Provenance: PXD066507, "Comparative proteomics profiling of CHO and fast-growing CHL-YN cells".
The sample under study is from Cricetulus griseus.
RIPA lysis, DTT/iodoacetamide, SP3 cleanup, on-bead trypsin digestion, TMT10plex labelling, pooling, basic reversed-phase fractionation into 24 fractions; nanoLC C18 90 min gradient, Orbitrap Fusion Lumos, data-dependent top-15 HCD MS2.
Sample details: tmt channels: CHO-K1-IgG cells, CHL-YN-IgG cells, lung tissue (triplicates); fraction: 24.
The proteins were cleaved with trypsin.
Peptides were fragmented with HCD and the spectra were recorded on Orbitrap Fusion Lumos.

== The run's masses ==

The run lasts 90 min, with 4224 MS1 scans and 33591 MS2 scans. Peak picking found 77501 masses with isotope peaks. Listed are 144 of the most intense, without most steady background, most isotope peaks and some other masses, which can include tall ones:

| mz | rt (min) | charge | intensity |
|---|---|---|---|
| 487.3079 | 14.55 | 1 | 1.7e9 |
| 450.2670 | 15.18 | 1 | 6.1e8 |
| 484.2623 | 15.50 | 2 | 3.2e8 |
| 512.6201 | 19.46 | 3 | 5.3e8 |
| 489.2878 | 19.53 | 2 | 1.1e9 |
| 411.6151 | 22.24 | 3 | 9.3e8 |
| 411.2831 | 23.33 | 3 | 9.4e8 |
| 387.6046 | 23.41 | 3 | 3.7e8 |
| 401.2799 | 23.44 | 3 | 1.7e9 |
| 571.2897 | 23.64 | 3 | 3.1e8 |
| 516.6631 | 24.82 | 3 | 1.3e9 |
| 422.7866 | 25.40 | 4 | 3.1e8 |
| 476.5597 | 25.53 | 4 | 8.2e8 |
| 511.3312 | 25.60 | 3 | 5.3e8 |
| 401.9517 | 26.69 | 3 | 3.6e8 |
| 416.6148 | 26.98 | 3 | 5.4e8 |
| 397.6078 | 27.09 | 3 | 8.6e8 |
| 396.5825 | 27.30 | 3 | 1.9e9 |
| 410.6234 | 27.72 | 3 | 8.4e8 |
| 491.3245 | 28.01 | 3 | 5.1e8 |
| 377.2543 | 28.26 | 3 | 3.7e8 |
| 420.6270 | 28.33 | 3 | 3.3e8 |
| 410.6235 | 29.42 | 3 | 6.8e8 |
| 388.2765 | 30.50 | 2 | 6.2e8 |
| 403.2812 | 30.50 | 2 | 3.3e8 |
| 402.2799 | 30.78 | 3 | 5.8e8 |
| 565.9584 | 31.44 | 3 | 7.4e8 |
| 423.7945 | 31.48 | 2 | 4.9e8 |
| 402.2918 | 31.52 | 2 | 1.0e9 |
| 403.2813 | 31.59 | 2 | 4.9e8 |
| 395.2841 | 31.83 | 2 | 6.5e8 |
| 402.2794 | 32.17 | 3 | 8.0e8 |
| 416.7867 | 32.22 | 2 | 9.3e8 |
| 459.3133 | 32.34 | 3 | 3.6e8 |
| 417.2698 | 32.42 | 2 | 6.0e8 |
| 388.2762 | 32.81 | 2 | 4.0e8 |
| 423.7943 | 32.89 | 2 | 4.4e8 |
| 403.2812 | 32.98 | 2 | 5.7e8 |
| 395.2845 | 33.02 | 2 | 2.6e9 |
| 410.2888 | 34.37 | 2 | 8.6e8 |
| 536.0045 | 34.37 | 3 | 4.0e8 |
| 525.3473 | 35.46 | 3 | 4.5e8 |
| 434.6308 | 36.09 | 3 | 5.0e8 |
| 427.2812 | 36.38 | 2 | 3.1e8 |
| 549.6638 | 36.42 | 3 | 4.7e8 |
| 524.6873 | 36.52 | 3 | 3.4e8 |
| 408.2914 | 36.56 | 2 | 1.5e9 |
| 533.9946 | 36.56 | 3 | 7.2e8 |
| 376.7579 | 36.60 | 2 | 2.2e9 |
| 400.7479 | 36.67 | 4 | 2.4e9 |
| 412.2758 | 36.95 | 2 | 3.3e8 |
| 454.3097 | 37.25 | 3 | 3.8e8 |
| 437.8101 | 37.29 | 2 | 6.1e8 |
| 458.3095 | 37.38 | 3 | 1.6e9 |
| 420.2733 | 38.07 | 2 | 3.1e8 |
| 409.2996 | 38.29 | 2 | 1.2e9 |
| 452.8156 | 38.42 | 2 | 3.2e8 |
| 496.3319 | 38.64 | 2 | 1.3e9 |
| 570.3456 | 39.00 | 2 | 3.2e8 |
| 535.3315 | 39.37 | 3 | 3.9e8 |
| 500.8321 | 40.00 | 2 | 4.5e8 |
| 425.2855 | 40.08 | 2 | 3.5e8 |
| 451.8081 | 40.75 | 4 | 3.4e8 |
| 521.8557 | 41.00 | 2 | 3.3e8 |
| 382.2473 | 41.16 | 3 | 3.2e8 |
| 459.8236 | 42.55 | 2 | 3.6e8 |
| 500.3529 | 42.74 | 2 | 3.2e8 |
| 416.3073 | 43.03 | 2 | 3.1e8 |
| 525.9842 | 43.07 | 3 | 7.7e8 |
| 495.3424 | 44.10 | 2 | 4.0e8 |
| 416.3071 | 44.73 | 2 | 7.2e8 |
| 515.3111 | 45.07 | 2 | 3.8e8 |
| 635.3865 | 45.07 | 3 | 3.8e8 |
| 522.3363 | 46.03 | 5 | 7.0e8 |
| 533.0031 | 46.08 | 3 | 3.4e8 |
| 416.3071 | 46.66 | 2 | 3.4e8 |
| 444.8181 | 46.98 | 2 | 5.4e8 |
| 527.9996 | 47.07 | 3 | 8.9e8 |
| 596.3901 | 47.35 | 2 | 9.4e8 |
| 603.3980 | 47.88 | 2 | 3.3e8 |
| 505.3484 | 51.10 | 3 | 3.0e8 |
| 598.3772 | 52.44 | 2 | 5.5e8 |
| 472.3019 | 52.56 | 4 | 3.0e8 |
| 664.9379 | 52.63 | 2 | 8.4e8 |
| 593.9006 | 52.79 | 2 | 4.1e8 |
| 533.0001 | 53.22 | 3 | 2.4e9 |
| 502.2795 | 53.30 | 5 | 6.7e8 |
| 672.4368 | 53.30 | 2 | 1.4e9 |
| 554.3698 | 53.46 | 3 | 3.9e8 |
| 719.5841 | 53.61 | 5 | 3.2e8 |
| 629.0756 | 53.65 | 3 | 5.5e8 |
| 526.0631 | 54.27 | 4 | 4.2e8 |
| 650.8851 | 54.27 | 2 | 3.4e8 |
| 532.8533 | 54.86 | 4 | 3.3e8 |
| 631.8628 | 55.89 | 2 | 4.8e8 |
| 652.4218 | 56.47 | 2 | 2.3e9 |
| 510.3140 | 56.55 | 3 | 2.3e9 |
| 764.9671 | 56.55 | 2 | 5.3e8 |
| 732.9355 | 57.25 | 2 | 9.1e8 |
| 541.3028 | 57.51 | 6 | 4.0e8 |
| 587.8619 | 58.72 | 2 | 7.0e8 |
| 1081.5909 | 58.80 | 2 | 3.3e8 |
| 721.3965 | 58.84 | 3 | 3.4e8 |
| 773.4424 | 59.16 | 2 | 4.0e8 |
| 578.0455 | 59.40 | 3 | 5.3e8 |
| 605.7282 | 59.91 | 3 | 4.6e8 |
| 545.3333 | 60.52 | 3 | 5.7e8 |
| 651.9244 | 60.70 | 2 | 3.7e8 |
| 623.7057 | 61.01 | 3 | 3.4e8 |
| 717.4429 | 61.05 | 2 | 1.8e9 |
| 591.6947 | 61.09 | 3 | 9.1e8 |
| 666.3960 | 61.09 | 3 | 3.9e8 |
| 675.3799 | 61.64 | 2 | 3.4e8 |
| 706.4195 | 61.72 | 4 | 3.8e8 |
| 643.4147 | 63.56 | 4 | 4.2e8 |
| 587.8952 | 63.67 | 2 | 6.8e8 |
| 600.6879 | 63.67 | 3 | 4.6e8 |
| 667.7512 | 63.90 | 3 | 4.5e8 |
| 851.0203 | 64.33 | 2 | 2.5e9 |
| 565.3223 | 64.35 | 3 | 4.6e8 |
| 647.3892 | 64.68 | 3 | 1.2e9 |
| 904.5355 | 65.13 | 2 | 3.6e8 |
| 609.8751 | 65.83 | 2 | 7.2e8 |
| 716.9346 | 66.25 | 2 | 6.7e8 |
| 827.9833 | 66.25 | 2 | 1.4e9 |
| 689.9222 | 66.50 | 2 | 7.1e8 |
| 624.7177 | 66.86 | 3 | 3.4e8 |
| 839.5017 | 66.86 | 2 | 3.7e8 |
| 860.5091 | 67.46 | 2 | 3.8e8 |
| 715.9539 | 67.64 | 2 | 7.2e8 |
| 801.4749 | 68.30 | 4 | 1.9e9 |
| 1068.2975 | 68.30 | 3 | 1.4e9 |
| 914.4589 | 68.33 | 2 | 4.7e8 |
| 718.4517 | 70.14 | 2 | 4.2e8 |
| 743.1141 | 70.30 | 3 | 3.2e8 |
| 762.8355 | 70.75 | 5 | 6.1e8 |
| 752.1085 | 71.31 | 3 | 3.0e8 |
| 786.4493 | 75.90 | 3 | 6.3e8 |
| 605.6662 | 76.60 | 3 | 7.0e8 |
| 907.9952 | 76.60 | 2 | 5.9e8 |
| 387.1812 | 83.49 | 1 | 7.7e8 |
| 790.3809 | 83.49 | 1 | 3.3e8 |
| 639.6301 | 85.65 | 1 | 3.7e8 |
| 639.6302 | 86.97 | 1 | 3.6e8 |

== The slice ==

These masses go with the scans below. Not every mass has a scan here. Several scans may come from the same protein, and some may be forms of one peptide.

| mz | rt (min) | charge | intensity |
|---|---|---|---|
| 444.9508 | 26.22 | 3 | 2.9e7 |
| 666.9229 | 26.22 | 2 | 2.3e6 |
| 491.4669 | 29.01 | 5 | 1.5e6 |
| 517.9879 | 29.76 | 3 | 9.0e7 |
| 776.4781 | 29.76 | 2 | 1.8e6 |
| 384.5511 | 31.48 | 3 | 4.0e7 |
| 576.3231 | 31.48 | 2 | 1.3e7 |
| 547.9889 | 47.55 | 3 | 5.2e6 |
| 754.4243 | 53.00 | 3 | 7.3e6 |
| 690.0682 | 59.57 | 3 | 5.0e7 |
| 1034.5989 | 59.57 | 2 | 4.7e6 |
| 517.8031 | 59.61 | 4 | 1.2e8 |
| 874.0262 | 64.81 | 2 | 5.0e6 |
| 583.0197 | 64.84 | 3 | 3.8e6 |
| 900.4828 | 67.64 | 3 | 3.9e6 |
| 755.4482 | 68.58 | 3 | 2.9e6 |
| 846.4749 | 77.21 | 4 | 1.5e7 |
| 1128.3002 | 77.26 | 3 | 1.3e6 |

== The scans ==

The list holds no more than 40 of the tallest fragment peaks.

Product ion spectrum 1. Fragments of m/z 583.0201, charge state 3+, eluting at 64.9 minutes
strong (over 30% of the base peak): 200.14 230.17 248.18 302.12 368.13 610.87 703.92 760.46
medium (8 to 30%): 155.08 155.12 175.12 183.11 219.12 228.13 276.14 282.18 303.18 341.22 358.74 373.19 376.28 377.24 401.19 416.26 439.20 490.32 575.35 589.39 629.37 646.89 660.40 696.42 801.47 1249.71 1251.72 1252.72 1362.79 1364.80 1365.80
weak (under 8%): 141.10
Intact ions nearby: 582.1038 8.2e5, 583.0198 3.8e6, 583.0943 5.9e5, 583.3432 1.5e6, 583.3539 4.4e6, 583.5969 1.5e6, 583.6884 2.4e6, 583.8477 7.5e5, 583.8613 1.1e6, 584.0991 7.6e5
Explained peaks: y1+ +R at 175.12, y3+ +GA at 303.18, y4+ +I at 416.26, y6+ +NV at 629.37, y8++ +YK[TMT6plex] at 575.35, y9++ +A at 610.87, y10++ +V at 660.40, y11++ +S at 703.92, y12++ +L at 760.46, b2+ +NL at 228.13, b3+ +L at 341.22, a2+ at 200.14, cleaved tag at 230.17
Matches: {"NLLSVAYK[TMT6plex]NVIGAR": "99%"}

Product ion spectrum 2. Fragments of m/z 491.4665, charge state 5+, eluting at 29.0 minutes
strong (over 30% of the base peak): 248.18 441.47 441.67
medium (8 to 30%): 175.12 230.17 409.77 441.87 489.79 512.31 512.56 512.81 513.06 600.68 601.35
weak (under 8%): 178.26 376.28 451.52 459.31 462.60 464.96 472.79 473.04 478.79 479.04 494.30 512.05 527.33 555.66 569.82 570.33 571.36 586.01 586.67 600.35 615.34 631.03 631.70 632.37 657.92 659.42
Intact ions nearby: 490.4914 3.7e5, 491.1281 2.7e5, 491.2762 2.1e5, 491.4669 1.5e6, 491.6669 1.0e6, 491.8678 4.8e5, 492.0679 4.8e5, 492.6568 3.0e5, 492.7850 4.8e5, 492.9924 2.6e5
Explained peaks: no assignments
Matches: no confident match

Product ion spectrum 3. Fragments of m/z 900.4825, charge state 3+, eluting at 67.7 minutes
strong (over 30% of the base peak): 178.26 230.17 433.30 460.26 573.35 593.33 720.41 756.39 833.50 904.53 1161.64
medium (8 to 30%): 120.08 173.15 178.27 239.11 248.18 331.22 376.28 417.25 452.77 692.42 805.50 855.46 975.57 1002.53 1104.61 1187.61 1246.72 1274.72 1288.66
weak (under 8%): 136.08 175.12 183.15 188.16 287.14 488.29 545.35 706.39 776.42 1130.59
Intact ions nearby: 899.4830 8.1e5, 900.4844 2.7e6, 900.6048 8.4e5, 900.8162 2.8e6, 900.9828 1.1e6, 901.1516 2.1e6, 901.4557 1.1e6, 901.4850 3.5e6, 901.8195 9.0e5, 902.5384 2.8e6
Explained peaks: y1+ +K[TMT6plex] at 376.28, y2+ +G at 433.30, y3+ +C[Carbamidomethyl] at 593.33, y4+ +Y at 756.39, y5+ +V at 855.46, y6+ +F at 1002.53, y7+ +Q at 1130.59, y8+ +G at 1187.61, y9+ +T at 1288.66, b1+ +[TMT6plex]-T at 331.22, b2+ +E at 460.26, b3+ +L at 573.35, b4+ +F at 720.41, b5+ +I at 833.50, b6+ +A at 904.53, b7+ +A at 975.57, b8+ +E at 1104.61, b9+ +G at 1161.64, b10+ +I at 1274.72, b11++ +H at 706.39, b13-H2O++ at 776.42, a3+ at 545.35, a4+ at 692.42, a5+ at 805.50, a10+ at 1246.72, int HT at 239.11, int TGQ at 287.14, Imm-F at 120.08, Imm-Y at 136.08, cleaved tag at 230.17
Matches: {"[TMT6plex]-TELFIAAEGIHTGQFVYC[Carbamidomethyl]GK[TMT6plex]": "99%"}

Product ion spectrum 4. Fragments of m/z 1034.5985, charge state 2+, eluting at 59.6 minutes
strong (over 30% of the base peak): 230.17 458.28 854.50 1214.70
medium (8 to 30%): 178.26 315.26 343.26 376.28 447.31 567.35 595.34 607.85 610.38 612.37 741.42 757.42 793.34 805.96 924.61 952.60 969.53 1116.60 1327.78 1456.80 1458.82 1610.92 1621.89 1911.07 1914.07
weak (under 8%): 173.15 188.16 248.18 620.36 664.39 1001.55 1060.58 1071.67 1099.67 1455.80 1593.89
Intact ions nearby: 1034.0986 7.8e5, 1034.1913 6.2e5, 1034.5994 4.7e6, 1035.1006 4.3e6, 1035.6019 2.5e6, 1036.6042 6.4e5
Explained peaks: y1+ +K[TMT6plex] at 376.28, y2+ +A at 447.31, y3+ +Y at 610.38, y4+ +M at 741.42, y5+ +L at 854.50, y6+ +D at 969.53, y7+ +F at 1116.60, y9+ +HK[TMT6plex] at 1610.92, y9++ at 805.96, b1+ +[TMT6plex]-L at 343.26, b2+ +D at 458.28, b3+ +H at 595.34, b4+ +K[TMT6plex] at 952.60, b5+ +F at 1099.67, b6+ +D at 1214.70, b6++ at 607.85, b7+ +L at 1327.78, b7++ at 664.39, b8+ +M at 1458.82, b9+ +Y at 1621.89, y9-NH3+ at 1593.89, a1+ at 315.26, a3+ at 567.35, a4+ at 924.61, a5+ at 1071.67, int K[TMT6plex]FD at 620.36, int DHK[TMT6plex]F at 757.42, cleaved tag at 230.17
Matches: {"[TMT6plex]-LDHK[TMT6plex]FDLMYAK[TMT6plex]": "99%"}

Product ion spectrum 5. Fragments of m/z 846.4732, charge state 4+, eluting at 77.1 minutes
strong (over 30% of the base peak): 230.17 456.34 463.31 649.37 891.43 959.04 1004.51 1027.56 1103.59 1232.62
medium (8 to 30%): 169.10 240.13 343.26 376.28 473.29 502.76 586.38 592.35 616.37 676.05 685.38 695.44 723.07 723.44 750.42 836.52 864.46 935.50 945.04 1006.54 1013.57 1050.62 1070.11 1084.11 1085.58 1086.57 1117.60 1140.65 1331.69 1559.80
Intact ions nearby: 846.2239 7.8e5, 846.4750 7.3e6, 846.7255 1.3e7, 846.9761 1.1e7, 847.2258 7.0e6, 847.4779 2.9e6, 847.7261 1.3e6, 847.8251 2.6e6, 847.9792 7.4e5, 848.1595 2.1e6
Explained peaks: y1+ +K[TMT6plex] at 376.28, y2+ +S at 463.31, y3+ +E at 592.35, y4+ +G at 649.37, y5+ +T at 750.42, y6+ +N at 864.46, y7+ +A at 935.50, y8+ +A at 1006.54, y9+ +P at 1103.59, b1+ +[TMT6plex]-L at 343.26, b2+ +I at 456.34, b3+ +C[Carbamidomethyl] at 616.37, b5+ +C[Carbamidomethyl]D at 891.43, b6+ +I at 1004.51, b7+ +L at 1117.60, b8+ +D at 1232.62, b9+ +V at 1331.69, b11+ +LD at 1559.80, b12++ +K[TMT6plex] at 959.04, b13++ +H at 1027.56, b13+++ at 685.38, b14++ +L at 1084.11, b14+++ at 723.07, b15++ +I at 1140.65, y9-H2O+ at 1085.58, y9-NH3+ at 1086.57, int PA at 169.10, int PAA at 240.13, int DK[TMT6plex] at 473.29, int LDK[TMT6plex] at 586.38, int LDK[TMT6plex]H at 723.44, cleaved tag at 230.17
Matches: {"[TMT6plex]-LIC[Carbamidomethyl]C[Carbamidomethyl]DILDVLDK[TMT6plex]HLIPAANTGESK[TMT6plex]": "99%"}

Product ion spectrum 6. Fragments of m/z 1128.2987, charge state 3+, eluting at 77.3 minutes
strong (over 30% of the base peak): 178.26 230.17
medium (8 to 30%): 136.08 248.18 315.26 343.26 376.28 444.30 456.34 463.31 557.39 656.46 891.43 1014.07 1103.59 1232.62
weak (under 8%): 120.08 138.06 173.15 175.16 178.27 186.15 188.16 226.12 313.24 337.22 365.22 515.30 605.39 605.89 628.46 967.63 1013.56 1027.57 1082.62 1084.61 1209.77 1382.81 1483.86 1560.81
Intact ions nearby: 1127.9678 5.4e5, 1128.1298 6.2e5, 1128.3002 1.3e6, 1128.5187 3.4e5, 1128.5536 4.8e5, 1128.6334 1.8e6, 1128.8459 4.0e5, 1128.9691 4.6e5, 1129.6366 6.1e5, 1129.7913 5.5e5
The same neutral mass as scan 5, at another charge and at about the same time. Shared peaks include scan 5's b1+, b2+, b5+, b8+, b13++, y1+, y2+ and y9+.
Explained peaks: y1+ +K[TMT6plex] at 376.28, y2+ +S at 463.31, y9+ at 1103.59, b1+ +[TMT6plex]-L at 343.26, b2+ +I at 456.34, b5+ +C[Carbamidomethyl]C[Carbamidomethyl]D at 891.43, b8+ +ILD at 1232.62, b13++ at 1027.57, a1+ at 315.26, cleaved tag at 230.17
Matches: {"[TMT6plex]-LIC[Carbamidomethyl]C[Carbamidomethyl]DILDVLDK[TMT6plex]HLIPAANTGESK[TMT6plex]": "90%"}

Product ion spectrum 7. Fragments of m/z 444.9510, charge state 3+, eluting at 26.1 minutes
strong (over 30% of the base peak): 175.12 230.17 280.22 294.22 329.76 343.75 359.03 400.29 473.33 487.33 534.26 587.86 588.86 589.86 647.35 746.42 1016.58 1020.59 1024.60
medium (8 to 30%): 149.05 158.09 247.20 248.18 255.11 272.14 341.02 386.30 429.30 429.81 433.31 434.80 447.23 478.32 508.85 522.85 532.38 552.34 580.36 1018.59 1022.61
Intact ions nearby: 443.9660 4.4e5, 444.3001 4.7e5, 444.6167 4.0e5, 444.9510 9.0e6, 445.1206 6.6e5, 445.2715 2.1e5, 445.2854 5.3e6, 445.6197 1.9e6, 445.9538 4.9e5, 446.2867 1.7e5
Explained peaks: y1+ +R at 175.12, y4+ +SAN at 447.23, y5+ +S at 534.26, y6+ +I at 647.35, y7+ +V at 746.42, b1++ +[TMT6plex]-K[TMT6plex] at 294.22, b2++ +V at 343.75, b3++ +I at 400.29, b5++ +SS at 487.33, b6++ +A at 522.85, y1-NH3+ at 158.09, y2-NH3+ at 272.14, b4-H2O++ at 434.80, b5-H2O++ at 478.32, cleaved tag at 230.17
Matches: {"[TMT6plex]-K[TMT6plex]VISSANR": "99%"}

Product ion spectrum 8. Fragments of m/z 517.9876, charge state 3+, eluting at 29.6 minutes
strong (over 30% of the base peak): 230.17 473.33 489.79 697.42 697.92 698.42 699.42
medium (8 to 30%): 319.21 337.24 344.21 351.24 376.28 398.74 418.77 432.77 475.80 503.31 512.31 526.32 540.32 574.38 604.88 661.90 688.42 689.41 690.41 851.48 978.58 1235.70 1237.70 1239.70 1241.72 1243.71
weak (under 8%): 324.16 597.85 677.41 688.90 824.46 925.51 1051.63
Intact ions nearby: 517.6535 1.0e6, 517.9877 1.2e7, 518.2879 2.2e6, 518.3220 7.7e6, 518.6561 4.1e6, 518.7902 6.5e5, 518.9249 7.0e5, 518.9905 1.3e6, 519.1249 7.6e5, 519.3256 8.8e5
Explained peaks: y1+ +K[TMT6plex] at 376.28, y2+ +P at 473.33, y3+ +T at 574.38, y4+ +N at 688.42, y5+ +Y at 851.48, y6++ +K[TMT6plex] at 604.88, b1+ +[TMT6plex]-N at 344.21, b2++ +K[TMT6plex] at 351.24, b3++ +Y at 432.77, b4+ +N at 978.58, b4++ at 489.79, b5++ +T at 540.32, precursor-NH3+++ at 512.31, cleaved tag at 230.17
Matches: {"[TMT6plex]-NK[TMT6plex]YNTPK[TMT6plex]": "99%"}

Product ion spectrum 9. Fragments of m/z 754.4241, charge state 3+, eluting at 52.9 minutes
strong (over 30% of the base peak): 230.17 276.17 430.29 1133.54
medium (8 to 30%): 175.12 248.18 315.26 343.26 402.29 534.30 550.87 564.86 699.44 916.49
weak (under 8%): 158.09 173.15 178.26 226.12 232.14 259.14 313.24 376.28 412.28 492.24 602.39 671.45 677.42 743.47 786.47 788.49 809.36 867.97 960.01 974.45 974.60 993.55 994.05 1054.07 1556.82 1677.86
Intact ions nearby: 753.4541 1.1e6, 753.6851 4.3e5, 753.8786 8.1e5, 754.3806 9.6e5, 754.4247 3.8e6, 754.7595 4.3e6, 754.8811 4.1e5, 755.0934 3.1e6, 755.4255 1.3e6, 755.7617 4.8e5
Explained peaks: y1+ +R at 175.12, y2+ +T at 276.17, y4+ +TD at 492.24, y7+ +TSE at 809.36, y10+ +PQV at 1133.54, y13++ +PFK[TMT6plex] at 867.97, y14++ +P at 916.49, y15++ +S at 960.01, b1+ +[TMT6plex]-L at 343.26, b2+ +S at 430.29, b6++ at 564.86, b8++ +PQ at 677.42, b14++ at 993.55, y1-NH3+ at 158.09, y2-NH3+ at 259.14, b2-H2O+ at 412.28, a1+ at 315.26, a2+ at 402.29, int PQ at 226.12, int PFK[TMT6plex] at 602.39, int PPFK[TMT6plex] at 699.44, cleaved tag at 230.17, b14++ M+1 at 994.05
Matches: {"[TMT6plex]-LSPPFK[TMT6plex]PQVTSETDTR": "99%"}

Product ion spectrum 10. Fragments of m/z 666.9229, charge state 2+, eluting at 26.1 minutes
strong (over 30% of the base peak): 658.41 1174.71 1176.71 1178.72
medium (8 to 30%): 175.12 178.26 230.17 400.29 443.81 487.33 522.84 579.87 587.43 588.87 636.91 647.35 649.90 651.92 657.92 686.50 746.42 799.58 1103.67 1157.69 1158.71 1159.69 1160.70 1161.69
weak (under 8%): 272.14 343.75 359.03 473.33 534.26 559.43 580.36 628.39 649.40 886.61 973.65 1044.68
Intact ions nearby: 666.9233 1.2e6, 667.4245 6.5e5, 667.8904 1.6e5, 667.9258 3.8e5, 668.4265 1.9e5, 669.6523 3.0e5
Same neutral mass as scan 7, in a different charge state and at about the same time. The peaks in common include that scan's b5++, b6++, y1+, y5+, y6+ and y7+.
Explained peaks: y1+ +R at 175.12, y5+ at 534.26, y6+ +I at 647.35, y7+ +V at 746.42, b1+ +[TMT6plex]-K[TMT6plex] at 587.43, b2+ +V at 686.50, b3+ +I at 799.58, b4+ +S at 886.61, b4++ at 443.81, b5+ +S at 973.65, b5++ at 487.33, b6+ +A at 1044.68, b6++ at 522.84, b7++ +N at 579.87, y2-NH3+ at 272.14, a1+ at 559.43, precursor-H2O++ at 657.92, precursor-NH3++ at 658.41, cleaved tag at 230.17
Matches: {"[TMT6plex]-K[TMT6plex]VISSANR": "99%"}

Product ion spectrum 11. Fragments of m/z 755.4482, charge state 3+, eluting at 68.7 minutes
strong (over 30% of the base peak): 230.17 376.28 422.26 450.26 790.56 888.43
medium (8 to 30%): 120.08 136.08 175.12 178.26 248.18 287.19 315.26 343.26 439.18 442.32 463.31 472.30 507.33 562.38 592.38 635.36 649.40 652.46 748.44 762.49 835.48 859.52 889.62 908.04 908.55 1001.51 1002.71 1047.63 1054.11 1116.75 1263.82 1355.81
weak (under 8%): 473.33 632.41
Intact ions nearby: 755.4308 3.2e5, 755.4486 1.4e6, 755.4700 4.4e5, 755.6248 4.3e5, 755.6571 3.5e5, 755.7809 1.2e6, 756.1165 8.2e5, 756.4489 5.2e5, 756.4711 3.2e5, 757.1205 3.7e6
Explained peaks: y1+ +K[TMT6plex] at 376.28, y3+ +GK[TMT6plex] at 790.56, y4+ +V at 889.62, y5+ +L at 1002.71, y6+ +N at 1116.75, y7+ +F at 1263.82, y7++ at 632.41, y11++ at 859.52, y12++ +P at 908.04, b1+ +[TMT6plex]-G at 287.19, b2+ +Y at 450.26, b6+ at 888.43, b7+ +I at 1001.51, a2+ at 422.26, int PPED at 439.18, Imm-F at 120.08, Imm-Y at 136.08, cleaved tag at 230.17, y12++ M+1 at 908.55
Matches: {"[TMT6plex]-GYPPEDIFNLVGK[TMT6plex]K[TMT6plex]": "99%"}

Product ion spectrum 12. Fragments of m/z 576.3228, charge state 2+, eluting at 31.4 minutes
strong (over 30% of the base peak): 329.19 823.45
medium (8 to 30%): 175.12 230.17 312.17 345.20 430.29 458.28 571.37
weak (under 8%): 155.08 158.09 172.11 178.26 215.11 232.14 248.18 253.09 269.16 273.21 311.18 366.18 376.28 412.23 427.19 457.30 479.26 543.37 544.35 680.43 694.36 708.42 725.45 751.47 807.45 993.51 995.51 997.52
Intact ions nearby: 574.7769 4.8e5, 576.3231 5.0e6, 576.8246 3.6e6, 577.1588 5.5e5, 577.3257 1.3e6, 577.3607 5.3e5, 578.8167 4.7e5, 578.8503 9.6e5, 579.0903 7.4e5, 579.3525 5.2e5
Explained peaks: y1+ +R at 175.12, y2+ +G at 232.14, y3+ +P at 329.19, y6+ +IHD at 694.36, y7+ +I at 807.45, b1+ +[TMT6plex]-D at 345.20, b2+ +I at 458.28, b3+ +I at 571.37, b4+ +H at 708.42, b5+ +D at 823.45, b5++ at 412.23, y1-NH3+ at 158.09, y2-NH3+ at 215.11, y3-H2O+ at 311.18, y3-NH3+ at 312.17, y4-NH3+ at 427.19, a2+ at 430.29, a3+ at 543.37, a4+ at 680.43, int PG at 155.08, int HD at 253.09, int IHD at 366.18, int IIHD at 479.26, cleaved tag at 230.17
Matches: {"[TMT6plex]-DIIHDPGR": "99%"}

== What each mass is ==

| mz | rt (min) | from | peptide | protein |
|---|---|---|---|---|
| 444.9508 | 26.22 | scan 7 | [TMT6plex]-K[TMT6plex]VISSANR | Rpl8 |
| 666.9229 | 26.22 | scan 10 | [TMT6plex]-K[TMT6plex]VISSANR | Rpl8 |
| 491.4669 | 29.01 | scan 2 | not assigned | - |
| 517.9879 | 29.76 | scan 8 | [TMT6plex]-NK[TMT6plex]YNTPK[TMT6plex] | Rpl5 |
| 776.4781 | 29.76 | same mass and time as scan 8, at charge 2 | [TMT6plex]-NK[TMT6plex]YNTPK[TMT6plex] | Rpl5 |
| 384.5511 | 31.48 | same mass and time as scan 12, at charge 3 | [TMT6plex]-DIIHDPGR | Rpl8 |
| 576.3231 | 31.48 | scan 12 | [TMT6plex]-DIIHDPGR | Rpl8 |
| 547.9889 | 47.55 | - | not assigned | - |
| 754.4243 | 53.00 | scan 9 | [TMT6plex]-LSPPFK[TMT6plex]PQVTSETDTR | Akt1 |
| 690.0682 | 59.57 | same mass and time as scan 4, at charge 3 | [TMT6plex]-LDHK[TMT6plex]FDLMYAK[TMT6plex] | TUBA1A (or a close relative) |
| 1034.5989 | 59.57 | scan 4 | [TMT6plex]-LDHK[TMT6plex]FDLMYAK[TMT6plex] | TUBA1A (or a close relative) |
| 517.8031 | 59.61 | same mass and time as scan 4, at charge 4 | [TMT6plex]-LDHK[TMT6plex]FDLMYAK[TMT6plex] | TUBA1A (or a close relative) |
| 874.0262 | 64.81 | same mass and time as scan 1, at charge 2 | NLLSVAYK[TMT6plex]NVIGAR | 14-3-3 protein epsilon (A0A8C2LRM9) |
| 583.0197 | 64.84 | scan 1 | NLLSVAYK[TMT6plex]NVIGAR | 14-3-3 protein epsilon (A0A8C2LRM9) |
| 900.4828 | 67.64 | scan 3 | [TMT6plex]-TELFIAAEGIHTGQFVYC[Carbamidomethyl]GK[TMT6plex] | Rpl8 |
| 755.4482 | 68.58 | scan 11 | [TMT6plex]-GYPPEDIFNLVGK[TMT6plex]K[TMT6plex] | Nans |
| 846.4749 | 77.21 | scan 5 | [TMT6plex]-LIC[Carbamidomethyl]C[Carbamidomethyl]DILDVLDK[TMT6plex]HLIPAANTGESK[TMT6plex] | 14-3-3 protein epsilon (A0A8C2LRM9) |
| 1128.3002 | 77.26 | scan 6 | [TMT6plex]-LIC[Carbamidomethyl]C[Carbamidomethyl]DILDVLDK[TMT6plex]HLIPAANTGESK[TMT6plex] | 14-3-3 protein epsilon (A0A8C2LRM9) |

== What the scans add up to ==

- Scans 1, 5 and 6: 2 peptides of 14-3-3 protein epsilon (LOC100753603, A0A8C2LRM9). These scans cover residues 43-56 and 95-118 of its 255 residues.
- Scans 3, 7, 10 and 12: 3 peptides of Large ribosomal subunit protein uL2 (Rpl8, A0A8C2QD22). These scans cover residues 47-54, 73-92 and 156-163 of its 264 residues.